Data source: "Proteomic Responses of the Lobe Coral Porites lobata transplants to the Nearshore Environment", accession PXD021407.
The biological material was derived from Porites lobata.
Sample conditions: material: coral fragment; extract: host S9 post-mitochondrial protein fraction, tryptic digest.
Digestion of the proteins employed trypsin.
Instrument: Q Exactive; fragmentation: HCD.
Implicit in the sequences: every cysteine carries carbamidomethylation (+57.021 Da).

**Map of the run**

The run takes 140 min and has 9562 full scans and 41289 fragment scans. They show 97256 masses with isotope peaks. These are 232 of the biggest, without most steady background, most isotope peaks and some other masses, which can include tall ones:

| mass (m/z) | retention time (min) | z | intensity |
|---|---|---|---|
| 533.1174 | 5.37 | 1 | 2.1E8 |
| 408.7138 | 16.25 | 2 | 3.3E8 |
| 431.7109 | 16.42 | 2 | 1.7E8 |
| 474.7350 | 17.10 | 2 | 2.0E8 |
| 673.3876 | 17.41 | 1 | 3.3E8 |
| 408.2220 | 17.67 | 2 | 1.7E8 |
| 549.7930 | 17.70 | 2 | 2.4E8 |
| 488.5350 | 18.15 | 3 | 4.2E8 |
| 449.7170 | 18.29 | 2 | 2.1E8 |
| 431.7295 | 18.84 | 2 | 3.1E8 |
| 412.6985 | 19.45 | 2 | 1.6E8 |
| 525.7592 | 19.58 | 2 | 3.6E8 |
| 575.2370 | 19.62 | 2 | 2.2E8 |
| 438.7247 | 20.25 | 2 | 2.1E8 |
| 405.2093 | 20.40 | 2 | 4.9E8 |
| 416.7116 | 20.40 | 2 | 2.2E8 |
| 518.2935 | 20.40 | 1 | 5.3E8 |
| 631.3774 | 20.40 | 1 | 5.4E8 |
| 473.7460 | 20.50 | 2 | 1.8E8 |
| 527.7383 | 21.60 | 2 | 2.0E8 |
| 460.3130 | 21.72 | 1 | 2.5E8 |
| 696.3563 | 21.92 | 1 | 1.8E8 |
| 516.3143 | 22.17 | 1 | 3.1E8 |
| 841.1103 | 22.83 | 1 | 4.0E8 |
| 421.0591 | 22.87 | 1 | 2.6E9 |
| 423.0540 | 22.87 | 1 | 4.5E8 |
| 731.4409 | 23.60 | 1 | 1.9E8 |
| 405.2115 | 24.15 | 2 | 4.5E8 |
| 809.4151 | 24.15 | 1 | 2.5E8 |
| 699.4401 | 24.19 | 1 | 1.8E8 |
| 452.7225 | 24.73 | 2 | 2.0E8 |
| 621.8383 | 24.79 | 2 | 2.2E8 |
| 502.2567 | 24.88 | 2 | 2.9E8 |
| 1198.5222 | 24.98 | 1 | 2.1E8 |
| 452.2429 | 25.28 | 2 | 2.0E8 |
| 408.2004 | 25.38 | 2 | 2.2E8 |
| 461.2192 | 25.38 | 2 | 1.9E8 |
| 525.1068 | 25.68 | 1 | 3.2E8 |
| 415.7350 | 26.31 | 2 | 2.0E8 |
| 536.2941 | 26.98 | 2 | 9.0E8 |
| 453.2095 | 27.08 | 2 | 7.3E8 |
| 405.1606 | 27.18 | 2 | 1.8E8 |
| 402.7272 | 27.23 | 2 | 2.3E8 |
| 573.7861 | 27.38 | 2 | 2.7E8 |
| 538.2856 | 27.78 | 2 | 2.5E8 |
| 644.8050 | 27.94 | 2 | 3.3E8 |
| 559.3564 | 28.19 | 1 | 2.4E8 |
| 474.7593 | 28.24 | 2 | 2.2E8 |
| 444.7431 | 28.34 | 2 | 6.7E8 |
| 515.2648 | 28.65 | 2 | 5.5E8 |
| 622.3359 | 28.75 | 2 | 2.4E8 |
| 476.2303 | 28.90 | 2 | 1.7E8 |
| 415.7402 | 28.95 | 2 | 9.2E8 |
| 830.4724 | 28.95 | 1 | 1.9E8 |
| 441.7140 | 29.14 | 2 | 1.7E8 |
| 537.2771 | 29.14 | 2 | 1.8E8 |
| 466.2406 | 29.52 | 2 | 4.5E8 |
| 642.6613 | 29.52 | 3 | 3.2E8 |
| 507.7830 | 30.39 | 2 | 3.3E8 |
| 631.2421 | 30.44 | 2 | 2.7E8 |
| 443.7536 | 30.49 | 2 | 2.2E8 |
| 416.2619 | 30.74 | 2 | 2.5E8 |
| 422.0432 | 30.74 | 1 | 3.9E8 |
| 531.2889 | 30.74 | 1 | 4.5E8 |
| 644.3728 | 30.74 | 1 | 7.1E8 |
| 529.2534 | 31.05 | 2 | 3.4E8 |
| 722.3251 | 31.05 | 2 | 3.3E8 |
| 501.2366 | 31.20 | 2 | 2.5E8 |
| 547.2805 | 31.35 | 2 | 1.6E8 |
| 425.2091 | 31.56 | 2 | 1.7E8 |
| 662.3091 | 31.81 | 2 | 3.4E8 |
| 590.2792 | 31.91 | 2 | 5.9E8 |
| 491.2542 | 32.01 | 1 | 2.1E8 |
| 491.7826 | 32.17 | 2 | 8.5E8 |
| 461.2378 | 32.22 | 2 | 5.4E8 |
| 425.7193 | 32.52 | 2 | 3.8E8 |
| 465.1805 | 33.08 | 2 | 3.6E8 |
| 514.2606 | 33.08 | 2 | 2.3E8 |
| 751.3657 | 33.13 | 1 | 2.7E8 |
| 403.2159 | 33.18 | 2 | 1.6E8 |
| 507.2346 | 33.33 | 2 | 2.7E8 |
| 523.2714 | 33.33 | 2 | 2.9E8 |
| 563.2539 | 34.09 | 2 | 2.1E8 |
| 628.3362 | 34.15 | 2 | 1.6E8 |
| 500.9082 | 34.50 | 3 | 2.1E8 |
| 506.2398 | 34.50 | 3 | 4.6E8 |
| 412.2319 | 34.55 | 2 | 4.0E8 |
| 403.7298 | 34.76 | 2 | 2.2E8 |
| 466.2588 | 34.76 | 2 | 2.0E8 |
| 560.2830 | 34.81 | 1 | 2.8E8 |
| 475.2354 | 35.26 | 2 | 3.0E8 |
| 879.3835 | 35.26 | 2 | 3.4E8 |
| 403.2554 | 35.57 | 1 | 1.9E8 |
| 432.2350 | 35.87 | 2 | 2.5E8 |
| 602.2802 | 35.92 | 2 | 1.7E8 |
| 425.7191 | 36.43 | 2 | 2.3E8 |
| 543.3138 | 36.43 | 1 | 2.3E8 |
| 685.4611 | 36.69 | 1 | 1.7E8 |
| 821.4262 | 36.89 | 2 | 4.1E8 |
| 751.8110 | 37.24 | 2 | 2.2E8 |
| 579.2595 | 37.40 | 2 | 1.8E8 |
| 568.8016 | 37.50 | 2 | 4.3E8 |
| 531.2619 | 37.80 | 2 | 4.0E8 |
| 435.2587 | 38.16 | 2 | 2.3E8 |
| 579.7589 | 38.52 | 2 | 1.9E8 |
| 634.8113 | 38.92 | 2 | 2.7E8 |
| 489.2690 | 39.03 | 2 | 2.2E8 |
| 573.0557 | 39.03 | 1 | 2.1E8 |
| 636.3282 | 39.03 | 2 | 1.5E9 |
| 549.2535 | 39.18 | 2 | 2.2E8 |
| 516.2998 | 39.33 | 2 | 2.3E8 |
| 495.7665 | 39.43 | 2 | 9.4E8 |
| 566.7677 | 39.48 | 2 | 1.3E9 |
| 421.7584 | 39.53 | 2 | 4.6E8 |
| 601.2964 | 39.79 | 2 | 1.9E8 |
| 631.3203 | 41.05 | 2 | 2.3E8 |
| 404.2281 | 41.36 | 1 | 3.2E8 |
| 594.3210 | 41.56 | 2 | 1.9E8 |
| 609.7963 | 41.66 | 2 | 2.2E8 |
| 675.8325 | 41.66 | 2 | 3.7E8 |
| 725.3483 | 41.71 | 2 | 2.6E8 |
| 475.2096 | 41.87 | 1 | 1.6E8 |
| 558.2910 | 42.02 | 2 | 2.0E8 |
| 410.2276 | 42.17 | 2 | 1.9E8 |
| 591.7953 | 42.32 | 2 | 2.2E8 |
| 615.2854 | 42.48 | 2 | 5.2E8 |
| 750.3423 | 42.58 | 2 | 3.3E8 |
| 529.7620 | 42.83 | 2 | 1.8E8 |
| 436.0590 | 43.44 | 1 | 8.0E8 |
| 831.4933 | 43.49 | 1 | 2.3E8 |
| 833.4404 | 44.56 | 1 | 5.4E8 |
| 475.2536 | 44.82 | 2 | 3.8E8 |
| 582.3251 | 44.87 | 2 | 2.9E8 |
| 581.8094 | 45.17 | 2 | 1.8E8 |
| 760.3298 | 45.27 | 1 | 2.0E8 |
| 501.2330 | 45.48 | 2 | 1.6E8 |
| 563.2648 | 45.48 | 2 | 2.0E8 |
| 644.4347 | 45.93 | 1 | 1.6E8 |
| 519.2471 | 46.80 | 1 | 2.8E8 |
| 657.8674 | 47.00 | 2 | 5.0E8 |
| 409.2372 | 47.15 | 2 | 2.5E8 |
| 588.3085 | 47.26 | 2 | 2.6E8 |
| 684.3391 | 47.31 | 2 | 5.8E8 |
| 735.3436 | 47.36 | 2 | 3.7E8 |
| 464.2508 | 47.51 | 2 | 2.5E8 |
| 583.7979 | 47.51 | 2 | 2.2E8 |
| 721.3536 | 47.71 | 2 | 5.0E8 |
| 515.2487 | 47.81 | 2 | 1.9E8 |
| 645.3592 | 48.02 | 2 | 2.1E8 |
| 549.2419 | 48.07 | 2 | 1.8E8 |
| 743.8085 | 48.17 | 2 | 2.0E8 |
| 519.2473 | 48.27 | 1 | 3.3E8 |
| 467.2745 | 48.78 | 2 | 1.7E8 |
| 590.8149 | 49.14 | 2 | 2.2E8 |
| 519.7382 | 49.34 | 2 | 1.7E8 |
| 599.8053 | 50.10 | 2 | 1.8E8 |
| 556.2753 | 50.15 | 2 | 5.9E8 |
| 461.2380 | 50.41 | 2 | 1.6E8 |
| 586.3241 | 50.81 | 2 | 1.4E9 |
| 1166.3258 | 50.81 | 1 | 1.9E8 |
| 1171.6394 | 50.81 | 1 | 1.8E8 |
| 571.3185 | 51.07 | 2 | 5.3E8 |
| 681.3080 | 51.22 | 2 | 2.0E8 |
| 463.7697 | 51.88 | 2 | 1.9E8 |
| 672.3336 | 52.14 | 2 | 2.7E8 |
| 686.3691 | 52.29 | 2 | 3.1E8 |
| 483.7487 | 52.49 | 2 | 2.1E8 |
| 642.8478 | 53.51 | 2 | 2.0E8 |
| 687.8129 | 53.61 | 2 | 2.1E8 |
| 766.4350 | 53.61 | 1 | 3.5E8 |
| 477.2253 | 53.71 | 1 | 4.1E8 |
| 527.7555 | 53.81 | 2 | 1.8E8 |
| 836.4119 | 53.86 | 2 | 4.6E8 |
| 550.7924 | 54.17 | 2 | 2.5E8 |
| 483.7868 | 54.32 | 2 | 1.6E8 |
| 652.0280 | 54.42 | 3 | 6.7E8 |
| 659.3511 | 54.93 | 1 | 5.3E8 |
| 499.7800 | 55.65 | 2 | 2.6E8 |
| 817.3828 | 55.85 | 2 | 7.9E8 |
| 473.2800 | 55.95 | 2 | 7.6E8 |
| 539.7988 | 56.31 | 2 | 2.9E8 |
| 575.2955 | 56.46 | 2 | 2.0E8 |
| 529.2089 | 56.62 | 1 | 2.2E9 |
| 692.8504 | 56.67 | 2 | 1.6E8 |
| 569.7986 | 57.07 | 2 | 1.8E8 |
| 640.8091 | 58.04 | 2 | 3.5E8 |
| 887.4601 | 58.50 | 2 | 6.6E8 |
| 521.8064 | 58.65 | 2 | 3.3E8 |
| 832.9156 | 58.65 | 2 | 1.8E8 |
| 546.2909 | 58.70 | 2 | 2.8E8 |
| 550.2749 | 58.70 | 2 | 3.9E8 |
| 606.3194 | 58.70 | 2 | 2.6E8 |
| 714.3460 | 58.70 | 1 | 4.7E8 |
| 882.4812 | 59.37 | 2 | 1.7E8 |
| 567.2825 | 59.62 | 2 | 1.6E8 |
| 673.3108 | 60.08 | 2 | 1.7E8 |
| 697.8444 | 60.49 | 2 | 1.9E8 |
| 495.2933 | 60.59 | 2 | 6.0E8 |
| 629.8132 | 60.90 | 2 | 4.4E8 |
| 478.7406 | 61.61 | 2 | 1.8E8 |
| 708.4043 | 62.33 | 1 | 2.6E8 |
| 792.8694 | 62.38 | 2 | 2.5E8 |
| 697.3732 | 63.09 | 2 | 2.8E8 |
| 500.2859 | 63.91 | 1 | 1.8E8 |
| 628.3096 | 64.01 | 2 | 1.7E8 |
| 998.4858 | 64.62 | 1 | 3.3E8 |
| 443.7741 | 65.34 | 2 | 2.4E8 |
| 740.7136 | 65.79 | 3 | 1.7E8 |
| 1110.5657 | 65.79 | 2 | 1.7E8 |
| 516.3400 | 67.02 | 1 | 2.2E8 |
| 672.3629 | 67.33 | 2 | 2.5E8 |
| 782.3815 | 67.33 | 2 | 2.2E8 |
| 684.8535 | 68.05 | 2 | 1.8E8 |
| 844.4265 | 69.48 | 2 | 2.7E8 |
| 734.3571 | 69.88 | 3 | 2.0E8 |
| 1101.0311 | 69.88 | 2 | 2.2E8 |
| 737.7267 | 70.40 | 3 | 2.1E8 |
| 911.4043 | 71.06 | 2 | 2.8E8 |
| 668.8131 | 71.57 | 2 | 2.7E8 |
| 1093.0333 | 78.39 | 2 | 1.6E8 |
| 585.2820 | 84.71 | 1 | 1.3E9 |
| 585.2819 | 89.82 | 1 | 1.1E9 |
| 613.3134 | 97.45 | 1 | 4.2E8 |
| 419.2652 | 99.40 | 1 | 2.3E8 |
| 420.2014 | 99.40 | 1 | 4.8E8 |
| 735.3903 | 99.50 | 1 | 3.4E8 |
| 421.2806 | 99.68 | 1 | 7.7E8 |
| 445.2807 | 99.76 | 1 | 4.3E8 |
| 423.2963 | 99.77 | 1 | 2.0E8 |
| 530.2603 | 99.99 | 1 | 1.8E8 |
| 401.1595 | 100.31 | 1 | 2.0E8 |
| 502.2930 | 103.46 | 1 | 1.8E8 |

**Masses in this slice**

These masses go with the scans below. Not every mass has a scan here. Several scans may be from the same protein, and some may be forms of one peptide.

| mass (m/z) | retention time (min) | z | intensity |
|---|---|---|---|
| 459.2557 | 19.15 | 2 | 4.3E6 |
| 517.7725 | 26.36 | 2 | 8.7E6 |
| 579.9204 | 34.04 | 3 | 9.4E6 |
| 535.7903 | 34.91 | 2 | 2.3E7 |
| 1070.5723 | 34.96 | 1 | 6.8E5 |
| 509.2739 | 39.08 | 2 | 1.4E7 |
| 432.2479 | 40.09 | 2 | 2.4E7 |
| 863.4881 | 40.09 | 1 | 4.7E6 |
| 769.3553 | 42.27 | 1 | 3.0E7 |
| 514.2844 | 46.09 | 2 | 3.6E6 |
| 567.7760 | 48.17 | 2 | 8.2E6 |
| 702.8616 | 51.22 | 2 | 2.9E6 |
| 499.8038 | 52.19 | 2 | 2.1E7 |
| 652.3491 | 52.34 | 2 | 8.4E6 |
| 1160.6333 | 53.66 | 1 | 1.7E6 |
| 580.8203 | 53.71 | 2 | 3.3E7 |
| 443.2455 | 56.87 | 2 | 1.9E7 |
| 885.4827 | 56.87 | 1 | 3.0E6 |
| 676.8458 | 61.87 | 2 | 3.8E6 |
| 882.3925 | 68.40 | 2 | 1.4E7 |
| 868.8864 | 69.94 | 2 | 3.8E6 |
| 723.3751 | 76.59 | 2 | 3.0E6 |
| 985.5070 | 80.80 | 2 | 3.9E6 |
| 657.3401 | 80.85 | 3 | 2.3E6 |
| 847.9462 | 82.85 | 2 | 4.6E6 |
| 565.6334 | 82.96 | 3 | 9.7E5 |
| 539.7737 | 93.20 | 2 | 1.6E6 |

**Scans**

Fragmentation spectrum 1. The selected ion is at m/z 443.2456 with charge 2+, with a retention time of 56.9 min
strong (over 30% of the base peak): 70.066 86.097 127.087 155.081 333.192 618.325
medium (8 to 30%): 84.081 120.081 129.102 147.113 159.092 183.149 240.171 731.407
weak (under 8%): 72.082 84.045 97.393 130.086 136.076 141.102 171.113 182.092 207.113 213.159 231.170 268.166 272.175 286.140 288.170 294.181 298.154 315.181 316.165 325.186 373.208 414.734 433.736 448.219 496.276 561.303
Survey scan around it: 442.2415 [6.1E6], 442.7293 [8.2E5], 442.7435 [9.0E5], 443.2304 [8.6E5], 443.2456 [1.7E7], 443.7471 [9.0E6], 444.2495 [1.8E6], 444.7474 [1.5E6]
Fragment annotation:
- 147.113: y1
- 333.192: y2
- 448.219: y3
- 561.303: y4
- 618.325: y5
- 731.407: y6
- 414.734: y7++
- 155.081: b2
- 268.166: b3
- 325.186: b4
- 129.102: y1-H2O
- 130.086: y1-NH3
- 315.181: y2-H2O
- 316.165: y2-NH3
- 127.087: a2
- 240.171: a3
- 171.113: internal-IG
- 286.140: internal-GLD
- 496.276: internal-PIGLD
- 70.066: P immonium
- 84.081: K-NH3 immonium
- 86.097: L/I immonium
- 159.092: W immonium
Putative IDs:
1. GPIGLDWK (99%)
From: Arachidonate 5-lipoxygenase (PLOB_00035585, A0ABN8N1B6)

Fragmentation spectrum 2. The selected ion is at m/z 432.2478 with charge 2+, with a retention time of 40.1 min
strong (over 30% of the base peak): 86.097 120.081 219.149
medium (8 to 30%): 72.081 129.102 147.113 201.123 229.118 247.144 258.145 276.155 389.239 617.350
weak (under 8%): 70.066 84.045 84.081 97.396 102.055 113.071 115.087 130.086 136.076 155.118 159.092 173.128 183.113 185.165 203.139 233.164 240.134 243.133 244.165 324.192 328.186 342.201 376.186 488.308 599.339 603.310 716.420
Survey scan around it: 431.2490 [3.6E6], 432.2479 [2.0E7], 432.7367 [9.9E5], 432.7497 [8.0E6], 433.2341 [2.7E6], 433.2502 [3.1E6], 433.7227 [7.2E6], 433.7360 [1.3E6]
Fragment annotation:
- 147.113: y1
- 276.155: y2
- 389.239: y3
- 488.308: y4
- 617.350: y5
- 716.420: y6
- 247.144: b2
- 376.186: b3
- 129.102: y1-H2O
- 130.086: y1-NH3
- 258.145: y2-H2O
- 599.339: y5-H2O
- 219.149: a2
- 201.123: internal-VE-CO
- 229.118: internal-VE
- 243.133: internal-IE
- 324.192: internal-EVI-H2O
- 328.186: internal-VEV
- 342.201: internal-EVI
- 72.081: V immonium
- 84.045: E-H2O immonium
- 84.081: K-NH3 immonium
- 86.097: L/I immonium
- 102.055: E immonium
- 120.081: F immonium
Putative IDs:
1. FVEVIEK (99%)
From: Proteasome subunit alpha type (PLOB_00040944, A0ABN8PAV7)

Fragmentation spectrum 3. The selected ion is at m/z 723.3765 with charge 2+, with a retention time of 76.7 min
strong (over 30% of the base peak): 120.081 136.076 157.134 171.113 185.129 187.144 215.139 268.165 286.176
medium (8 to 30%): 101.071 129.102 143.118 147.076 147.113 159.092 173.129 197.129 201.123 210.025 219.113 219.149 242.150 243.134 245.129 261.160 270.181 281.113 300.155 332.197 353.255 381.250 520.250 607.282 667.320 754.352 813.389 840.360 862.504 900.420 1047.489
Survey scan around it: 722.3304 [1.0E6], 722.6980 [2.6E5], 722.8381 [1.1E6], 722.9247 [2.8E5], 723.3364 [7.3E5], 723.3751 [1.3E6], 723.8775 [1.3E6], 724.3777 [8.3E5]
Fragment annotation:
- 147.076: y1
- 813.389: y7
- 900.420: y8
- 1047.489: y9
- 185.129: b2
- 286.176: b3
- 268.165: b3-H2O
- 381.250: b4-H2O
- 157.134: a2
- 187.144: internal-IT-CO
- 197.129: internal-IT-H2O
- 215.139: internal-IT
- 261.160: internal-IF
- 520.250: internal-PDGHL
- 667.320: internal-PDGHLF
- 101.071: Q immonium
- 120.081: F immonium
Putative IDs:
1. AITIFSPDGHLFQ (99%)
From: Proteasome subunit alpha type (PLOB_00040944, A0ABN8PAV7)

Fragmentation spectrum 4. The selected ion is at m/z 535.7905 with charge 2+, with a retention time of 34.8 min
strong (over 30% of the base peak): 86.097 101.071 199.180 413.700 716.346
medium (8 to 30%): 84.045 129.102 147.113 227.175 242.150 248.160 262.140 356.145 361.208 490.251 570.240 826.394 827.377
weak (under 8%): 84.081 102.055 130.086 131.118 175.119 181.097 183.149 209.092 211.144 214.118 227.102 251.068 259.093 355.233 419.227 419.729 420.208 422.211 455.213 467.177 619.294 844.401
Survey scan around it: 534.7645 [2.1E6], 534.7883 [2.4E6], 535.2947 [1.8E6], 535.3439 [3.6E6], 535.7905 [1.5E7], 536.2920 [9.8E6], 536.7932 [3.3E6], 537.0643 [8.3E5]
Fragment annotation:
- 147.113: y1
- 262.140: y2
- 361.208: y3
- 490.251: y4
- 619.294: y5
- 716.346: y6
- 844.401: y7
- 227.175: b2
- 355.233: b3
- 129.102: y1-H2O
- 130.086: y1-NH3
- 826.394: y7-H2O
- 827.377: y7-NH3
- 413.700: y7-H2O++
- 199.180: a2
- 209.092: internal-PE-H2O
- 227.102: internal-PE
- 242.150: internal-LQ
- 259.093: internal-EE
- 356.145: internal-PEE
- 455.213: internal-PEEV
- 570.240: internal-PEEVD
- 84.045: E-H2O immonium
- 84.081: K-NH3 immonium
- 86.097: L/I immonium
- 101.071: Q immonium
- 102.055: E immonium
Putative IDs:
1. ILQPEEVDK (99%)
From: Proteasome subunit alpha type (PLOB_00040944, A0ABN8PAV7)

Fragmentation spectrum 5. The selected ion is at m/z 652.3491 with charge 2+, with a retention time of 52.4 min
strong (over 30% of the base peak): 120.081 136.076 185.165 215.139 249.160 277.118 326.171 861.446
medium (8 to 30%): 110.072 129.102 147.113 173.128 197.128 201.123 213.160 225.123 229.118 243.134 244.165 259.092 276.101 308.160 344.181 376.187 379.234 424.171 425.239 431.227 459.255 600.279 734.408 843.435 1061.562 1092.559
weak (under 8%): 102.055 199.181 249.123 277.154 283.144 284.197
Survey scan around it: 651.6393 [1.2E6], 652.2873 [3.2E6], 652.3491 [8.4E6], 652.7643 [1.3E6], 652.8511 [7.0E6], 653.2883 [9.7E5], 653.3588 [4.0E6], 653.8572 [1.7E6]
Fragment annotation:
- 147.113: y1
- 244.165: y2
- 861.446: y8
- 431.227: y8++
- 1061.562: y10
- 243.134: b2
- 344.181: b3
- 129.102: y1-H2O
- 843.435: y8-H2O
- 225.123: b2-H2O
- 326.171: b3-H2O
- 425.239: b4-H2O
- 102.055: a1
- 215.139: a2
- 173.128: internal-TV-CO
- 197.128: internal-VP
- 201.123: internal-TV
- 249.123: internal-TF
- 120.081: F immonium
Putative IDs:
1. EITVPNTFGTPK (90%)
From: Arachidonate 5-lipoxygenase (PLOB_00035585, A0ABN8N1B6)

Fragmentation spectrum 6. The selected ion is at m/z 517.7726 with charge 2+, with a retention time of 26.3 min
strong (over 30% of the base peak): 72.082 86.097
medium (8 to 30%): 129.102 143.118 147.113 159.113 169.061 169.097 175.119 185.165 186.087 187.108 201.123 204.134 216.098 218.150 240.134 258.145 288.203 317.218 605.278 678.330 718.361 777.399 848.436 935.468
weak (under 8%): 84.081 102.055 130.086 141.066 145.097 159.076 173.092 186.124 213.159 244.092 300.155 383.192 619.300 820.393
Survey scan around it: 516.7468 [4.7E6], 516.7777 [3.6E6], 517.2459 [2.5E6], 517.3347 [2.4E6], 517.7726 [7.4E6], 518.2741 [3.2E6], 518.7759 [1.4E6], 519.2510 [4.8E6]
Fragment annotation:
- 147.113: y1
- 678.330: y6
- 777.399: y7
- 848.436: y8
- 935.468: y9
- 187.108: b2
- 258.145: b3
- 129.102: y1-H2O
- 130.086: y1-NH3
- 169.097: b2-H2O
- 240.134: b3-H2O
- 159.113: a2
- 141.066: internal-SA-H2O
- 159.076: internal-SA
- 72.082: V immonium
- 84.081: K-NH3 immonium
- 102.055: E immonium
Putative IDs:
1. VSAVDETSVK (99%)
From: Uncharacterized protein (PLOB_00032835, A0ABN8NZJ7)

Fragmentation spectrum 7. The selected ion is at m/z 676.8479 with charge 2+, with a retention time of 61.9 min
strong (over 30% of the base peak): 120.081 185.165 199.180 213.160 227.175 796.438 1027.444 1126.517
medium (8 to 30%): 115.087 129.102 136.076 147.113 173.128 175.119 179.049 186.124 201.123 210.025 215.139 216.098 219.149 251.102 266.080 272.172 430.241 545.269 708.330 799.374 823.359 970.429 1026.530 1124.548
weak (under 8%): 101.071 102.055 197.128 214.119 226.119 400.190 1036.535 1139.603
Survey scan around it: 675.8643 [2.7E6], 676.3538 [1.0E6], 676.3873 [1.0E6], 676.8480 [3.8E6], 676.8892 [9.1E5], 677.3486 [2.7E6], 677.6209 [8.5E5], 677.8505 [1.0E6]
Fragment annotation:
- 175.119: y1
- 272.172: y2
- 430.241: y4
- 545.269: y5
- 708.330: y6
- 823.359: y7
- 970.429: y8
- 1027.444: y9
- 1126.517: y10
- 227.175: b2
- 199.180: a2
- 185.165: internal-IV-CO
- 213.160: internal-IV
- 120.081: F immonium
- 136.076: Y immonium
Putative IDs:
1. LIVGFDYDGTPR (99%)
From: Proteasome subunit alpha type (PLOB_00040944, A0ABN8PAV7)

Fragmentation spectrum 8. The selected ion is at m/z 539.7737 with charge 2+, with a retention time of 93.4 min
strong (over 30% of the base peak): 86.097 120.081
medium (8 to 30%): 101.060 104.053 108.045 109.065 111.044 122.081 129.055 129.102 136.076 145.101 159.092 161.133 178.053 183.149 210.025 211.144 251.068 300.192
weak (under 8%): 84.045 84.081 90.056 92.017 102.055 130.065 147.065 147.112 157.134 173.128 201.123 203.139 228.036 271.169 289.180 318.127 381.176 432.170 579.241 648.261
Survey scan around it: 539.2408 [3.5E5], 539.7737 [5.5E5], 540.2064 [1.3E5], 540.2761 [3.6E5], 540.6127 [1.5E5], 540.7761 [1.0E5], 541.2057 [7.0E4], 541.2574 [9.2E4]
Fragment annotation:
- 90.056: y1
- 203.139: y2
- 300.192: y3
- 318.127: b2
- 432.170: b3
- 579.241: b4
- 86.097: L/I immonium
- 104.053: M immonium
- 120.081: F immonium
- 159.092: W immonium
Putative IDs:
1. MWNFLSPIA (80%)
From: Arachidonate 5-lipoxygenase (PLOB_00035585, A0ABN8N1B6), if the peptide is right

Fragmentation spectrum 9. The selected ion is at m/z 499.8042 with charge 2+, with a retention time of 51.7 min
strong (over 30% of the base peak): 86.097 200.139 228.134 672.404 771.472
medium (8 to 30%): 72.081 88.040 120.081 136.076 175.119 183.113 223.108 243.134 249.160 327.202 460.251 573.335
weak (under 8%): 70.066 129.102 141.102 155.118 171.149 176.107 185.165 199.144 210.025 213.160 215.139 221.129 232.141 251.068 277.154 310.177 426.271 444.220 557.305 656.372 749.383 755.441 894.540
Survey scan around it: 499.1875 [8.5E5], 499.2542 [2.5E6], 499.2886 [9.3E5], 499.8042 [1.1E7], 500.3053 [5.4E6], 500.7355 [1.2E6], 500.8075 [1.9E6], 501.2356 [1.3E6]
Fragment annotation:
- 175.119: y1
- 460.251: y4
- 573.335: y5
- 672.404: y6
- 771.472: y7
- 228.134: b2
- 327.202: b3
- 426.271: b4
- 310.177: b3-NH3
- 200.139: a2
- 171.149: internal-VV-CO
- 185.165: internal-IV-CO
- 199.144: internal-VV
- 213.160: internal-IV
- 72.081: V immonium
- 86.097: L/I immonium
Putative IDs:
1. NIVVLGVER (99%)
From: Proteasome subunit alpha type (PLOB_00040944, A0ABN8PAV7)

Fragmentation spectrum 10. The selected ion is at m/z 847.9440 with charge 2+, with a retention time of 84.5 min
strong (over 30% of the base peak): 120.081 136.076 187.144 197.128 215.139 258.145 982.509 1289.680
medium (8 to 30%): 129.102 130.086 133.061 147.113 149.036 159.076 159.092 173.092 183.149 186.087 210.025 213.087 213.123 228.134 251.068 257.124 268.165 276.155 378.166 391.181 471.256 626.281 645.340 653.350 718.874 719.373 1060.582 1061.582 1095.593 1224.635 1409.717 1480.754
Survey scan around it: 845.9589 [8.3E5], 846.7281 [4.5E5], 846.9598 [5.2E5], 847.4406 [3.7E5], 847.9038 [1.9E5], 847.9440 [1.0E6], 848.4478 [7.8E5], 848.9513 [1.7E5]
Fragment annotation:
- 147.113: y1
- 653.350: y5
- 982.509: y8
- 1095.593: y9
- 1224.635: y10
- 1409.717: y12
- 1480.754: y13
- 215.139: b2
- 471.256: b5
- 129.102: y1-H2O
- 130.086: y1-NH3
- 197.128: b2-H2O
- 268.165: b3-H2O
- 187.144: a2
- 257.124: internal-AGQ
- 136.076: Y immonium
Putative IDs:
1. ITAGQEITDITEYLK (99%)
From: Arachidonate 5-lipoxygenase (PLOB_00035585, A0ABN8N1B6)

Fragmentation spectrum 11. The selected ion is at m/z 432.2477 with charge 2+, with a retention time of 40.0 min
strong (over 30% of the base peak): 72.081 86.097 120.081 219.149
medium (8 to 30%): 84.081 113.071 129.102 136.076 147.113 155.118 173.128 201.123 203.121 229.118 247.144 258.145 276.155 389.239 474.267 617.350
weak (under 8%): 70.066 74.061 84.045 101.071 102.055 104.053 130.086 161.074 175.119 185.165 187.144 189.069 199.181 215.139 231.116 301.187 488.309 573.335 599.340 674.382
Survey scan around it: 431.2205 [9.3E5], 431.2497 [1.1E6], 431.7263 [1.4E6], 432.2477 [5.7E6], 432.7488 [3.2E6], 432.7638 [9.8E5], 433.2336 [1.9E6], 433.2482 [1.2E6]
Same precursor as scan 2 and at about the same time. Shared peaks include that scan's b2, y1, y2, y3, y4 and y5.
Fragment annotation:
- 147.113: y1
- 276.155: y2
- 389.239: y3
- 488.309: y4
- 617.350: y5
- 247.144: b2
- 129.102: y1-H2O
- 130.086: y1-NH3
- 258.145: y2-H2O
- 599.340: y5-H2O
- 219.149: a2
- 201.123: internal-VE-CO
- 229.118: internal-VE
- 72.081: V immonium
- 84.045: E-H2O immonium
- 84.081: K-NH3 immonium
- 86.097: L/I immonium
- 102.055: E immonium
- 120.081: F immonium
Putative IDs:
1. FVEVIEK (98%)
From: Proteasome subunit alpha type (PLOB_00040944, A0ABN8PAV7)

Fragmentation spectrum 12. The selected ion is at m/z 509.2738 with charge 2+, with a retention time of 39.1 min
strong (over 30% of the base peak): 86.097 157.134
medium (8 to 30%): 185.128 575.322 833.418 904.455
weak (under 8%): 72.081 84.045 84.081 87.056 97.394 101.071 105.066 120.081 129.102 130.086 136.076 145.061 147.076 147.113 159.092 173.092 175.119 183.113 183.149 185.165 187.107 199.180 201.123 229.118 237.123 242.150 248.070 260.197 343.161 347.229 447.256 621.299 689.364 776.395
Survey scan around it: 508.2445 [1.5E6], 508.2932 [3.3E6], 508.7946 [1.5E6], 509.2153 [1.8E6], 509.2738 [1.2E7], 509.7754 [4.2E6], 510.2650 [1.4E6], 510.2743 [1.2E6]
Fragment annotation:
- 147.113: y1
- 260.197: y2
- 347.229: y3
- 575.322: y5
- 689.364: y6
- 776.395: y7
- 833.418: y8
- 904.455: y9
- 185.128: b2
- 242.150: b3
- 129.102: y1-H2O
- 130.086: y1-NH3
- 157.134: a2
- 145.061: internal-GS
- 183.113: internal-SL-H2O
- 201.123: internal-SL
- 84.081: K-NH3 immonium
- 86.097: L/I immonium
- 87.056: N immonium
Putative IDs:
1. LAGSNPMSLK (99%)
From: Arachidonate 5-lipoxygenase (PLOB_00035585, A0ABN8N1B6)

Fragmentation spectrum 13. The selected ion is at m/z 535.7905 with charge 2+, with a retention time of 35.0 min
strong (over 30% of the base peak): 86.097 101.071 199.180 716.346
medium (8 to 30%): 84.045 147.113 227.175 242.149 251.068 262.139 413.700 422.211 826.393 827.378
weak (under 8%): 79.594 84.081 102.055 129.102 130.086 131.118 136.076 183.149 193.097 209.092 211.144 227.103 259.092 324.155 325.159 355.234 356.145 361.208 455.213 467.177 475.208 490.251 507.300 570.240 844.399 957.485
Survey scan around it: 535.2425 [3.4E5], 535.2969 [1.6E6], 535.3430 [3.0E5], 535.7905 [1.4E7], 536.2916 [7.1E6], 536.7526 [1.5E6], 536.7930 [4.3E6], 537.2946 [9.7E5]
Same precursor as scan 4 and at about the same time. Shared peaks include that scan's b2, b3, y1, y2, y3, y4, y6 and y7.
Fragment annotation:
- 147.113: y1
- 262.139: y2
- 361.208: y3
- 490.251: y4
- 716.346: y6
- 844.399: y7
- 957.485: y8
- 227.175: b2
- 355.234: b3
- 129.102: y1-H2O
- 130.086: y1-NH3
- 826.393: y7-H2O
- 827.378: y7-NH3
- 413.700: y7-H2O++
- 199.180: a2
- 209.092: internal-PE-H2O
- 227.103: internal-PE
- 242.149: internal-LQ
- 259.092: internal-EE
- 356.145: internal-PEE
- 455.213: internal-PEEV
- 570.240: internal-PEEVD
- 84.045: E-H2O immonium
- 84.081: K-NH3 immonium
- 86.097: L/I immonium
- 101.071: Q immonium
- 102.055: E immonium
Putative IDs:
1. ILQPEEVDK (99%)
From: Proteasome subunit alpha type (PLOB_00040944, A0ABN8PAV7)

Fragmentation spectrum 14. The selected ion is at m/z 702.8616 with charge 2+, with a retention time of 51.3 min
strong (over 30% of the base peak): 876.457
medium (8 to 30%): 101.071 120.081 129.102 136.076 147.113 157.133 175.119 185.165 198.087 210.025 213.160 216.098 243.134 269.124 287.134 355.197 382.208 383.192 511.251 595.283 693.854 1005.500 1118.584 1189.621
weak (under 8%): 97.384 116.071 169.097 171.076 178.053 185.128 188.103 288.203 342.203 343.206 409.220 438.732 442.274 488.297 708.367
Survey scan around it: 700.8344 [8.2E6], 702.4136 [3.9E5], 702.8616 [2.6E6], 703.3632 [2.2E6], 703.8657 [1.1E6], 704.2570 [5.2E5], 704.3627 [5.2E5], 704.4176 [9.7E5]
Fragment annotation:
- 175.119: y1
- 409.220: y3
- 595.283: y5
- 708.367: y6
- 876.457: y8
- 438.732: y8++
- 1005.500: y9
- 1118.584: y10
- 1189.621: y11
- 216.098: b2
- 287.134: b3
- 198.087: b2-H2O
- 269.124: b3-H2O
- 382.208: b4-H2O
- 383.192: b4-NH3
- 511.251: b5-H2O
- 101.071: a1
- 188.103: a2
- 693.854: parent-H2O++
- 157.133: internal-AL-CO
- 169.097: internal-PA
- 185.128: internal-AL
- 243.134: internal-LE
- 136.076: Y immonium
Putative IDs:
1. QSALEPAIGEYAR (99%)
From: Arachidonate 5-lipoxygenase (PLOB_00035585, A0ABN8N1B6)

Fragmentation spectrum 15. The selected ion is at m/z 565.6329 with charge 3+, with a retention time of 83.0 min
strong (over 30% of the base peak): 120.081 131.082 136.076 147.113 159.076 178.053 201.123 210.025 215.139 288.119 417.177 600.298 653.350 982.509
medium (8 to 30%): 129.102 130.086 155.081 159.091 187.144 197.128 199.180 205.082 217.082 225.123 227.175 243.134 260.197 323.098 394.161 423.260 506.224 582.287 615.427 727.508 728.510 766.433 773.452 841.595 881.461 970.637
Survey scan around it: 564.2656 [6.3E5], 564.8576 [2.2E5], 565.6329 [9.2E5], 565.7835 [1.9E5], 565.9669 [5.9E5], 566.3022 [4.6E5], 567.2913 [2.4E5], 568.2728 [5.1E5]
The same neutral mass as scan 10, in a different charge state. Shared peaks include scan 10's b2, y1, y5 and y8.
Fragment annotation:
- 147.113: y1
- 260.197: y2
- 423.260: y3
- 653.350: y5
- 766.433: y6
- 881.461: y7
- 982.509: y8
- 215.139: b2
- 600.298: b6
- 129.102: y1-H2O
- 130.086: y1-NH3
- 197.128: b2-H2O
- 582.287: b6-H2O
- 187.144: a2
- 394.161: internal-TEY
- 136.076: Y immonium
Putative IDs:
1. ITAGQEITDITEYLK (99%)
From: Arachidonate 5-lipoxygenase (PLOB_00035585, A0ABN8N1B6)

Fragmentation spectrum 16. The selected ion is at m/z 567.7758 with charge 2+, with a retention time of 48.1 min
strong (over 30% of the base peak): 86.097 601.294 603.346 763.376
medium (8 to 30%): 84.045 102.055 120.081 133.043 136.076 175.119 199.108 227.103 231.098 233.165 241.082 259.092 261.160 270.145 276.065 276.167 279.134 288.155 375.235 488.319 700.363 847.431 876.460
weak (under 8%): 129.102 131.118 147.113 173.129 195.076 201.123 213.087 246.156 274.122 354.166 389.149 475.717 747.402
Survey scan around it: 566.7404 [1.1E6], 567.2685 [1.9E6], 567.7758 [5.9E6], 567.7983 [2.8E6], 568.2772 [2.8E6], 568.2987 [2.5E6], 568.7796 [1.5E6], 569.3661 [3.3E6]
Fragment annotation:
- 175.119: y1
- 276.167: y2
- 375.235: y3
- 488.319: y4
- 603.346: y5
- 763.376: y6
- 876.460: y7
- 259.092: b2
- 241.082: b2-H2O
- 354.166: b3-H2O
- 102.055: a1
- 231.098: a2
- 173.129: internal-VT-CO
- 201.123: internal-VT
- 274.122: internal-LC
- 276.065: internal-CD
- 389.149: internal-LCD
- 84.045: E-H2O immonium
- 86.097: L/I immonium
- 133.043: C(cam) immonium
Putative IDs:
1. EELCDIVTR (99%)
From: Arachidonate 5-lipoxygenase (PLOB_00035585, A0ABN8N1B6)

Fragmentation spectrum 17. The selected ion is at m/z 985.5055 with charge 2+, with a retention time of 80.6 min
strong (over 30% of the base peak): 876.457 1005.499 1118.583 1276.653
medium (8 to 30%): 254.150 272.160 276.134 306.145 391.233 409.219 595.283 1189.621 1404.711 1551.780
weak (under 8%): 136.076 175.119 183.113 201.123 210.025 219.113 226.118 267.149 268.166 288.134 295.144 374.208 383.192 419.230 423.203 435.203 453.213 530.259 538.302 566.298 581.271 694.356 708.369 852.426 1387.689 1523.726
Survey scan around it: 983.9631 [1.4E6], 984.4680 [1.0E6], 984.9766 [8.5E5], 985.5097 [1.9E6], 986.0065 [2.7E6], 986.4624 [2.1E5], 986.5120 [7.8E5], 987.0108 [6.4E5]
Against scan 14, this peptide measures about 565.29 Da heavier. Shared peaks include that scan's y1, y3, y5, y6, y8, y9, y10 and y11. Shifted by that mass: that scan's b3 to 852.426 (b8 here).
Fragment annotation:
- 175.119: y1
- 409.219: y3
- 595.283: y5
- 708.369: y6
- 876.457: y8
- 1005.499: y9
- 1118.583: y10
- 1189.621: y11
- 1276.653: y12
- 1404.711: y13
- 1551.780: y14
- 201.123: b2
- 272.160: b3
- 419.230: b4
- 566.298: b5
- 694.356: b6
- 852.426: b8
- 1387.689: y13-NH3
- 183.113: b2-H2O
- 254.150: b3-H2O
- 391.233: a4
- 538.302: a5
- 219.113: internal-AF
- 267.149: internal-FF-CO
- 276.134: internal-FQ
- 288.134: internal-SAF-H2O
- 295.144: internal-FF
- 306.145: internal-SAF
- 423.203: internal-FFQ
- 453.213: internal-SAFF
- 136.076: Y immonium
Putative IDs:
1. LSAFFQSALEPAIGEYAR (99%)
From: Arachidonate 5-lipoxygenase (PLOB_00035585, A0ABN8N1B6)

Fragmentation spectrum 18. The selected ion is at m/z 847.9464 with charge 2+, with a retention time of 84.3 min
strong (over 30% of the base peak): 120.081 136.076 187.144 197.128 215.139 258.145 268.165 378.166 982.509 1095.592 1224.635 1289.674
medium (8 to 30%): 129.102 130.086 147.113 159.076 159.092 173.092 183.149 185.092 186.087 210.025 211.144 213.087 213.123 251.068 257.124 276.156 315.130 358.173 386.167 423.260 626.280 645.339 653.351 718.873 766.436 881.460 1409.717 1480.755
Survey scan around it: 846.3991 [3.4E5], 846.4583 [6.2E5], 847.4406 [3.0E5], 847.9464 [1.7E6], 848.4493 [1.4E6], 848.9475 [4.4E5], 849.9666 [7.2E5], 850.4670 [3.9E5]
Same neutral mass as scan 15, in a different charge state. Recurring here: that scan's b2, y1, y3, y5, y6, y7 and y8.
Fragment annotation:
- 147.113: y1
- 423.260: y3
- 653.351: y5
- 766.436: y6
- 881.460: y7
- 982.509: y8
- 1095.592: y9
- 1224.635: y10
- 1409.717: y12
- 1480.755: y13
- 215.139: b2
- 129.102: y1-H2O
- 130.086: y1-NH3
- 197.128: b2-H2O
- 268.165: b3-H2O
- 187.144: a2
- 173.092: internal-TA
- 186.087: internal-GQ
- 257.124: internal-AGQ
- 315.130: internal-GQE
- 358.173: internal-TAGQ
- 386.167: internal-AGQE
- 136.076: Y immonium
Putative IDs:
1. ITAGQEITDITEYLK (99%)
From: Arachidonate 5-lipoxygenase (PLOB_00035585, A0ABN8N1B6)

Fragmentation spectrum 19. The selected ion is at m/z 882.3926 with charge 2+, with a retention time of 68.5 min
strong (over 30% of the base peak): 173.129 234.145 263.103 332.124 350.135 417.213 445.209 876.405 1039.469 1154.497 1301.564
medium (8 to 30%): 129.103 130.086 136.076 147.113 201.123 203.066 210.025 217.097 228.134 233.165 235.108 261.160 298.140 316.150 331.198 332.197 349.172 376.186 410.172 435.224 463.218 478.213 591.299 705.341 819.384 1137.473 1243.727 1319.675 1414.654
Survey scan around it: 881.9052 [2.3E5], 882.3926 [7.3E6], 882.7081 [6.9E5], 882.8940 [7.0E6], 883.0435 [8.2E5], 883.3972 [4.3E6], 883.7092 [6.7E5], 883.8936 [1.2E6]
Fragment annotation:
- 147.113: y1
- 234.145: y2
- 349.172: y3
- 478.213: y4
- 591.299: y5
- 705.341: y6
- 819.384: y7
- 876.405: y8
- 1039.469: y9
- 1154.497: y10
- 1301.564: y11
- 1414.654: y12
- 263.103: b2
- 350.135: b3
- 463.218: b4
- 129.103: y1-H2O
- 130.086: y1-NH3
- 1137.473: y10-NH3
- 332.124: b3-H2O
- 445.209: b4-H2O
- 235.108: a2
- 435.224: a4
- 173.129: internal-SL-CO
- 201.123: internal-SL
- 203.066: internal-DS
- 228.134: internal-NL
- 233.165: internal-LF-CO
- 261.160: internal-LF
- 298.140: internal-DSL-H2O
- 316.150: internal-DSL
- 376.186: internal-LFD
- 136.076: Y immonium
Putative IDs:
1. FDSLFDYGNNLEDSK (99%)
From: Arachidonate 5-lipoxygenase (PLOB_00035585, A0ABN8N1B6)

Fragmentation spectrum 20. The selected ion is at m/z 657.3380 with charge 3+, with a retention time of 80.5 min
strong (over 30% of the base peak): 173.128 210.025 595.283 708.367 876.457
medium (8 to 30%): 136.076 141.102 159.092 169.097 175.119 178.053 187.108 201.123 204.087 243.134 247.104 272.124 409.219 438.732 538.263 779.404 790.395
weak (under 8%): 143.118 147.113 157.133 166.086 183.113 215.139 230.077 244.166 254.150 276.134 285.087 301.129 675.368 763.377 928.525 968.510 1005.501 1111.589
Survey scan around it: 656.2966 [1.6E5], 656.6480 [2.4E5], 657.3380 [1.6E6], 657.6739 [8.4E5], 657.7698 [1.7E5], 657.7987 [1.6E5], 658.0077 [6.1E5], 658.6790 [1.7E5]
Same neutral mass as scan 17, in a different charge state and at about the same time. Recurring here: scan 17's b2, y1, y3, y5, y6, y8 and y9.
Fragment annotation:
- 175.119: y1
- 409.219: y3
- 538.263: y4
- 595.283: y5
- 708.367: y6
- 779.404: y7
- 876.457: y8
- 438.732: y8++
- 1005.501: y9
- 201.123: b2
- 183.113: b2-H2O
- 254.150: b3-H2O
- 763.377: b7-H2O
- 173.128: a2
- 244.166: a3
- 141.102: internal-PA-CO
- 169.097: internal-PA
- 215.139: internal-LE-CO
- 243.134: internal-LE
- 276.134: internal-FQ
- 136.076: Y immonium
Putative IDs:
1. LSAFFQSALEPAIGEYAR (99%)
From: Arachidonate 5-lipoxygenase (PLOB_00035585, A0ABN8N1B6)

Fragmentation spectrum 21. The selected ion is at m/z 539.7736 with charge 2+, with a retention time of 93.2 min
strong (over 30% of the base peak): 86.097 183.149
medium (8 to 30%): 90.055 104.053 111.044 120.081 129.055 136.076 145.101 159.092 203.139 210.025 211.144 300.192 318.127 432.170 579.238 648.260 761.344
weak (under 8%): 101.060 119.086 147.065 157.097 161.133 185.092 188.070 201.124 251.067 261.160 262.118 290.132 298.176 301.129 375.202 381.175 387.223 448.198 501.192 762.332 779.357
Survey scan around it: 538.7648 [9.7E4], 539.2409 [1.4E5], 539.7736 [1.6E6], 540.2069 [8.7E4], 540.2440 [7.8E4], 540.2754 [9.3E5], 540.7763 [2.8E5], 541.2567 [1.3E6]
Fragment annotation:
- 90.055: y1
- 203.139: y2
- 300.192: y3
- 387.223: y4
- 318.127: b2
- 432.170: b3
- 579.238: b4
- 779.357: b6
- 761.344: b6-H2O
- 762.332: b6-NH3
- 290.132: a2
- 157.097: internal-SP-CO
- 183.149: internal-PI-CO
- 185.092: internal-SP
- 201.124: internal-LS
- 211.144: internal-PI
- 261.160: internal-FL
- 262.118: internal-NF
- 298.176: internal-LSP
- 301.129: internal-WN
- 375.202: internal-NFL
- 448.198: internal-WNF
- 86.097: L/I immonium
- 104.053: M immonium
- 120.081: F immonium
- 159.092: W immonium
Putative IDs:
1. MWNFLSPIA (99%)
From: Arachidonate 5-lipoxygenase (PLOB_00035585, A0ABN8N1B6)

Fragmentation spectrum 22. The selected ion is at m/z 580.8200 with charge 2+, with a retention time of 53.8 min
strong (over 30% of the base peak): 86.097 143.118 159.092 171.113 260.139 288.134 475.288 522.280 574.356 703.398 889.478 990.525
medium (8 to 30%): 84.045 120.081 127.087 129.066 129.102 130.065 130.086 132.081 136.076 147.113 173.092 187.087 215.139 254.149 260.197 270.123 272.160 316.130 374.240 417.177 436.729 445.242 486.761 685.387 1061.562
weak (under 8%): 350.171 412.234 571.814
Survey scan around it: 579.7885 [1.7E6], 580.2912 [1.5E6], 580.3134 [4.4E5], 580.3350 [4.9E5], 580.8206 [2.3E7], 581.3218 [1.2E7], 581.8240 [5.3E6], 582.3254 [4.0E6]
Fragment annotation:
- 147.113: y1
- 260.197: y2
- 374.240: y3
- 475.288: y4
- 574.356: y5
- 703.398: y6
- 889.478: y7
- 445.242: y7++
- 990.525: y8
- 1061.562: y9
- 171.113: b2
- 272.160: b3
- 129.102: y1-H2O
- 130.086: y1-NH3
- 685.387: y6-H2O
- 436.729: y7-NH3++
- 486.761: y8-H2O++
- 522.280: y9-H2O++
- 254.149: b3-H2O
- 143.118: a2
- 571.814: parent-H2O++
- 173.092: internal-AT
- 260.139: internal-TW-CO
- 270.123: internal-TW-H2O
- 288.134: internal-TW
- 316.130: internal-WE
- 417.177: internal-TWE
- 84.045: E-H2O immonium
- 86.097: L/I immonium
- 159.092: W immonium
Putative IDs:
1. VATWEVTNLK (99%)
From: Arachidonate 5-lipoxygenase (PLOB_00035585, A0ABN8N1B6)

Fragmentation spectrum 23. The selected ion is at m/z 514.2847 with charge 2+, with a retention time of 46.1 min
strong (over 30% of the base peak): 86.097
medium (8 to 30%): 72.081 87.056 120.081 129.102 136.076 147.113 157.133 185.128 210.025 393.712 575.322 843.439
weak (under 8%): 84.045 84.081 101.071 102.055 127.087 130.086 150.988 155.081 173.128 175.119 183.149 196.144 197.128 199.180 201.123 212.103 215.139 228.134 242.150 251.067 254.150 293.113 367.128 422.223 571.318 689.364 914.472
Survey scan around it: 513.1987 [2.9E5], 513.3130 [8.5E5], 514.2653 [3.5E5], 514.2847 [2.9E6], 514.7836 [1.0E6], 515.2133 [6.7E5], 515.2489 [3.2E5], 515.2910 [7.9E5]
Fragment annotation:
- 147.113: y1
- 575.322: y5
- 689.364: y6
- 393.712: y7++
- 843.439: y8
- 422.223: y8++
- 914.472: y9
- 185.128: b2
- 242.150: b3
- 129.102: y1-H2O
- 130.086: y1-NH3
- 157.133: a2
- 127.087: internal-GP-CO
- 155.081: internal-GP
- 173.128: internal-SL-CO
- 201.123: internal-SL
- 212.103: internal-PN
- 84.081: K-NH3 immonium
- 86.097: L/I immonium
- 87.056: N immonium
Putative IDs:
1. LAGPNPMSLK (99%)
From: a variant or close relative of Arachidonate 5-lipoxygenase (PLOB_00035585, A0ABN8N1B6)

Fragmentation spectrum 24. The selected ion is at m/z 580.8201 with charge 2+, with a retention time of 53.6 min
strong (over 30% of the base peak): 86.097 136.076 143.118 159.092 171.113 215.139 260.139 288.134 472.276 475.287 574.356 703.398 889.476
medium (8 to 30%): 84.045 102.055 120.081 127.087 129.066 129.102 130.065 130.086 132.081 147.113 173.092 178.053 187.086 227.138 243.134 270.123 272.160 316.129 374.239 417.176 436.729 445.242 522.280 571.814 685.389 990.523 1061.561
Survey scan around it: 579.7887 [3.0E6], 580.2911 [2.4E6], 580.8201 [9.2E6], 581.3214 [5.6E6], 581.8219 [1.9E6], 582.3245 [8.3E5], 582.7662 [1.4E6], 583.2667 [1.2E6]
Same precursor as scan 22 and at about the same time. The peaks in common include that scan's y3, y4, y5, y6, y7, y7++, y8 and y9.
Fragment annotation:
- 147.113: y1
- 374.239: y3
- 475.287: y4
- 574.356: y5
- 703.398: y6
- 889.476: y7
- 445.242: y7++
- 990.523: y8
- 1061.561: y9
- 171.113: b2
- 272.160: b3
- 129.102: y1-H2O
- 130.086: y1-NH3
- 685.389: y6-H2O
- 436.729: y7-NH3++
- 522.280: y9-H2O++
- 143.118: a2
- 571.814: parent-H2O++
- 173.092: internal-AT
- 260.139: internal-TW-CO
- 270.123: internal-TW-H2O
- 288.134: internal-TW
- 316.129: internal-WE
- 417.176: internal-TWE
- 84.045: E-H2O immonium
- 86.097: L/I immonium
- 102.055: E immonium
- 159.092: W immonium
Putative IDs:
1. VATWEVTNLK (99%)
From: Arachidonate 5-lipoxygenase (PLOB_00035585, A0ABN8N1B6)

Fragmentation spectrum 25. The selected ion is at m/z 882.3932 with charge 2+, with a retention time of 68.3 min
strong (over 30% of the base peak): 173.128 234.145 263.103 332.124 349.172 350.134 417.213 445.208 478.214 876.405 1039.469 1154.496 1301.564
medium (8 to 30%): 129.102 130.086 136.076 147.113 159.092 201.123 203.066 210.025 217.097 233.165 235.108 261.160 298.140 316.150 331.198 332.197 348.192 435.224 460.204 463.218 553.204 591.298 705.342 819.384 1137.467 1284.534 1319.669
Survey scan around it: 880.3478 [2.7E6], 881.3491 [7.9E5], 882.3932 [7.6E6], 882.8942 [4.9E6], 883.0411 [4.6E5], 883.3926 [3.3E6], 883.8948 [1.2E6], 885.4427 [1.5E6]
The same precursor as scan 19 and at about the same time. Shared peaks include scan 19's y4, y5, y6, y7, y8, y9, y10 and y11.
Fragment annotation:
- 147.113: y1
- 234.145: y2
- 349.172: y3
- 478.214: y4
- 591.298: y5
- 705.342: y6
- 819.384: y7
- 876.405: y8
- 1039.469: y9
- 1154.496: y10
- 1301.564: y11
- 263.103: b2
- 350.134: b3
- 463.218: b4
- 129.102: y1-H2O
- 130.086: y1-NH3
- 460.204: y4-H2O
- 1137.467: y10-NH3
- 1284.534: y11-NH3
- 332.124: b3-H2O
- 445.208: b4-H2O
- 235.108: a2
- 435.224: a4
- 173.128: internal-SL-CO
- 201.123: internal-SL
- 203.066: internal-DS
- 233.165: internal-LF-CO
- 261.160: internal-LF
- 298.140: internal-DSL-H2O
- 316.150: internal-DSL
- 348.192: internal-SLF
- 136.076: Y immonium
Putative IDs:
1. FDSLFDYGNNLEDSK (99%)
From: Arachidonate 5-lipoxygenase (PLOB_00035585, A0ABN8N1B6)

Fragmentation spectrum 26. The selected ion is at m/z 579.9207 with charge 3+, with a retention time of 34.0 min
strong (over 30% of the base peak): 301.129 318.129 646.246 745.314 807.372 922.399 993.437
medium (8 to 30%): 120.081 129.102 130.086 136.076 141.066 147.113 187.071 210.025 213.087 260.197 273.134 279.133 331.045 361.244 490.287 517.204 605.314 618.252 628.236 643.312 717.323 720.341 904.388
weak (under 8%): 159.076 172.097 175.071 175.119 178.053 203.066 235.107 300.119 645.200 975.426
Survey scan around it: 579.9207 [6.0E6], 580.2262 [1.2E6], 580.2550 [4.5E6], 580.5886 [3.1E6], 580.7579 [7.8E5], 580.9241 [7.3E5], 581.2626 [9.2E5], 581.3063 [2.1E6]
Fragment annotation:
- 147.113: y1
- 260.197: y2
- 361.244: y3
- 490.287: y4
- 605.314: y5
- 720.341: y6
- 807.372: y7
- 922.399: y8
- 993.437: y9
- 301.129: b2
- 517.204: b4
- 646.246: b5
- 745.314: b6
- 129.102: y1-H2O
- 130.086: y1-NH3
- 904.388: y8-H2O
- 975.426: y9-H2O
- 628.236: b5-H2O
- 273.134: a2
- 618.252: a5
- 717.323: a6
- 159.076: internal-AD-CO
- 175.071: internal-DS-CO
- 187.071: internal-AD
- 203.066: internal-DS
- 136.076: Y immonium
Putative IDs:
1. HYTDEVADSDDETIK (99%)
From: Proteasome subunit alpha type (PLOB_00040944, A0ABN8PAV7)

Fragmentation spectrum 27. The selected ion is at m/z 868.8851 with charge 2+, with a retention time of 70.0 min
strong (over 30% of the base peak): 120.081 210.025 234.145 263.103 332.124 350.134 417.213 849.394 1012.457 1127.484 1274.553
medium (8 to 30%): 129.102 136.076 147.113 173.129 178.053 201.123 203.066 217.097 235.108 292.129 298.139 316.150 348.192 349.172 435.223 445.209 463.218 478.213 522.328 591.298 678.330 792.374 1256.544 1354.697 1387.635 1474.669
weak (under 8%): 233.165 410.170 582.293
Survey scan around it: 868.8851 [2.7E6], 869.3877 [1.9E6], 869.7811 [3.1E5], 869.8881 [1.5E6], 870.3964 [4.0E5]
Fragment annotation:
- 147.113: y1
- 234.145: y2
- 349.172: y3
- 478.213: y4
- 591.298: y5
- 678.330: y6
- 792.374: y7
- 849.394: y8
- 1012.457: y9
- 1127.484: y10
- 1274.553: y11
- 1387.635: y12
- 1474.669: y13
- 263.103: b2
- 350.134: b3
- 463.218: b4
- 129.102: y1-H2O
- 1256.544: y11-H2O
- 332.124: b3-H2O
- 445.209: b4-H2O
- 235.108: a2
- 435.223: a4
- 173.129: internal-SL-CO
- 201.123: internal-SL
- 203.066: internal-DS
- 298.139: internal-DSL-H2O
- 316.150: internal-DSL
- 348.192: internal-SLF
- 120.081: F immonium
- 136.076: Y immonium
Putative IDs:
1. FDSLFDYGNSLEDSK (99%)
From: a variant or close relative of Arachidonate 5-lipoxygenase (PLOB_00035585, A0ABN8N1B6)

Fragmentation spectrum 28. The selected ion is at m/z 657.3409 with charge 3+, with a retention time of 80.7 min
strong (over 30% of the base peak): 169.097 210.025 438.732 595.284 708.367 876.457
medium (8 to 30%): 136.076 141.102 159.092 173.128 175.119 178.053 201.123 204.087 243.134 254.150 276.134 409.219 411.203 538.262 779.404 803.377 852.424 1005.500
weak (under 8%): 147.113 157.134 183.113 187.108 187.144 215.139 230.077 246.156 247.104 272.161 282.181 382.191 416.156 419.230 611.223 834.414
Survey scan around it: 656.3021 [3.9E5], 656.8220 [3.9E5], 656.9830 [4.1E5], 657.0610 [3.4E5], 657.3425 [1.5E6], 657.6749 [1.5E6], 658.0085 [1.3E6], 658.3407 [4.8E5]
The same neutral mass as scan 17, at another charge and at about the same time. The peaks in common include that scan's b4, b8, y1, y3, y5, y6, y8 and y9.
Fragment annotation:
- 175.119: y1
- 246.156: y2
- 409.219: y3
- 538.262: y4
- 595.284: y5
- 708.367: y6
- 779.404: y7
- 876.457: y8
- 438.732: y8++
- 1005.500: y9
- 201.123: b2
- 272.161: b3
- 419.230: b4
- 852.424: b8
- 183.113: b2-H2O
- 254.150: b3-H2O
- 834.414: b8-H2O
- 173.128: a2
- 141.102: internal-PA-CO
- 169.097: internal-PA
- 215.139: internal-LE-CO
- 243.134: internal-LE
- 276.134: internal-FQ
- 282.181: internal-PAI
- 136.076: Y immonium
Putative IDs:
1. LSAFFQSALEPAIGEYAR (99%)
From: Arachidonate 5-lipoxygenase (PLOB_00035585, A0ABN8N1B6)

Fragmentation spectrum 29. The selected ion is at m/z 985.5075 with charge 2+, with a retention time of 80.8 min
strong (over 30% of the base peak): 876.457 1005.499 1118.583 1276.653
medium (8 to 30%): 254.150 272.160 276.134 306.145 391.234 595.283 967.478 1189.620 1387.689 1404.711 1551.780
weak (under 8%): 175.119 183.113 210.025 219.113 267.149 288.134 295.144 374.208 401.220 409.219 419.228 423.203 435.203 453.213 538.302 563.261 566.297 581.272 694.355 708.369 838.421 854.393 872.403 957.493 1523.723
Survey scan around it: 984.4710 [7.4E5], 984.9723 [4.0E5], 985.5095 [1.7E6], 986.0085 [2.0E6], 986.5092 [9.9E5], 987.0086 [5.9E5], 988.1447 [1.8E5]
Same neutral mass as scan 28, at another charge and at about the same time. Recurring here: scan 28's b3, b4, y1, y3, y5, y6, y8 and y9.
Fragment annotation:
- 175.119: y1
- 409.219: y3
- 595.283: y5
- 708.369: y6
- 876.457: y8
- 1005.499: y9
- 1118.583: y10
- 1189.620: y11
- 1276.653: y12
- 1404.711: y13
- 1551.780: y14
- 272.160: b3
- 419.228: b4
- 566.297: b5
- 694.355: b6
- 1387.689: y13-NH3
- 183.113: b2-H2O
- 254.150: b3-H2O
- 401.220: b4-H2O
- 391.234: a4
- 538.302: a5
- 219.113: internal-AF
- 267.149: internal-FF-CO
- 276.134: internal-FQ
- 288.134: internal-SAF-H2O
- 295.144: internal-FF
- 306.145: internal-SAF
- 423.203: internal-FFQ
- 453.213: internal-SAFF
Putative IDs:
1. LSAFFQSALEPAIGEYAR (99%)
From: Arachidonate 5-lipoxygenase (PLOB_00035585, A0ABN8N1B6)

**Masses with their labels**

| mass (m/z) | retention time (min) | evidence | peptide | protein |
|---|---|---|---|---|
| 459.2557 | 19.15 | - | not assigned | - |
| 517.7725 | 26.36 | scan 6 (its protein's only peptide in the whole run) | VSAVDETSVK | Uncharacterized protein (A0ABN8NZJ7) (rests on one peptide) |
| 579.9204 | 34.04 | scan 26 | HYTDEVADSDDETIK | Proteasome subunit alpha type (A0ABN8PAV7) |
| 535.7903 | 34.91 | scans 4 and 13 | ILQPEEVDK | Proteasome subunit alpha type (A0ABN8PAV7) |
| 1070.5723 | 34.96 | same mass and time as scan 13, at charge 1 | ILQPEEVDK | Proteasome subunit alpha type (A0ABN8PAV7) |
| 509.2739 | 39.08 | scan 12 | LAGSNPMSLK | Arachidonate 5-lipoxygenase (A0ABN8N1B6) |
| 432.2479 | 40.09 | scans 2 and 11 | FVEVIEK | Proteasome subunit alpha type (A0ABN8PAV7) |
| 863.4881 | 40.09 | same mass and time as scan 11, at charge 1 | FVEVIEK | Proteasome subunit alpha type (A0ABN8PAV7) |
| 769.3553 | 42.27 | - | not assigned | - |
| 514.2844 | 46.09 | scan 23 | LAGPNPMSLK | a variant or close relative of Arachidonate 5-lipoxygenase (A0ABN8N1B6) |
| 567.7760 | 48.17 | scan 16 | EELCDIVTR | Arachidonate 5-lipoxygenase (A0ABN8N1B6) |
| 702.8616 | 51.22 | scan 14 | QSALEPAIGEYAR | Arachidonate 5-lipoxygenase (A0ABN8N1B6) |
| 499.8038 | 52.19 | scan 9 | NIVVLGVER | Proteasome subunit alpha type (A0ABN8PAV7) |
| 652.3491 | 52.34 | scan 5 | EITVPNTFGTPK | Arachidonate 5-lipoxygenase (A0ABN8N1B6) |
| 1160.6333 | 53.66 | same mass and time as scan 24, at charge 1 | VATWEVTNLK | Arachidonate 5-lipoxygenase (A0ABN8N1B6) |
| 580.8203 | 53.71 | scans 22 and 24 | VATWEVTNLK | Arachidonate 5-lipoxygenase (A0ABN8N1B6) |
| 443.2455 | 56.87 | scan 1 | GPIGLDWK | Arachidonate 5-lipoxygenase (A0ABN8N1B6) |
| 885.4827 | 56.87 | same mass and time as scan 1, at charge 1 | GPIGLDWK | Arachidonate 5-lipoxygenase (A0ABN8N1B6) |
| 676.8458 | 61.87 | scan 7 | LIVGFDYDGTPR | Proteasome subunit alpha type (A0ABN8PAV7) |
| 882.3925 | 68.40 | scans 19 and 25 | FDSLFDYGNNLEDSK | Arachidonate 5-lipoxygenase (A0ABN8N1B6) |
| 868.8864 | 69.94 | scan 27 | FDSLFDYGNSLEDSK | a variant or close relative of Arachidonate 5-lipoxygenase (A0ABN8N1B6) |
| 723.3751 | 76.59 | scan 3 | AITIFSPDGHLFQ | Proteasome subunit alpha type (A0ABN8PAV7) |
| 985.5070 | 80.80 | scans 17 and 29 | LSAFFQSALEPAIGEYAR | Arachidonate 5-lipoxygenase (A0ABN8N1B6) |
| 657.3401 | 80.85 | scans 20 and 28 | LSAFFQSALEPAIGEYAR | Arachidonate 5-lipoxygenase (A0ABN8N1B6) |
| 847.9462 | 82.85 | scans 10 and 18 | ITAGQEITDITEYLK | Arachidonate 5-lipoxygenase (A0ABN8N1B6) |
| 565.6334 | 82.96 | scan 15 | ITAGQEITDITEYLK | Arachidonate 5-lipoxygenase (A0ABN8N1B6) |
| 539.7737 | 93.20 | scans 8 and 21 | MWNFLSPIA | Arachidonate 5-lipoxygenase (A0ABN8N1B6) |

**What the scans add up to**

- Scans 1, 5, 10, 12, 14, 15, 16, 17, 18, 19, 20, 21, 22, 23, 24, 25, 27, 28 and 29: 12 peptides of Arachidonate 5-lipoxygenase (PLOB_00035585, A0ABN8N1B6) or of its close relatives. Scan 8 may belong here too.
- Scans 2, 3, 4, 7, 9, 11, 13 and 26: 6 peptides of Proteasome subunit alpha type (PLOB_00040944, A0ABN8PAV7). These scans cover residues 9-21, 42-50, 135-146, 178-192 and 222-237 of its 256 residues.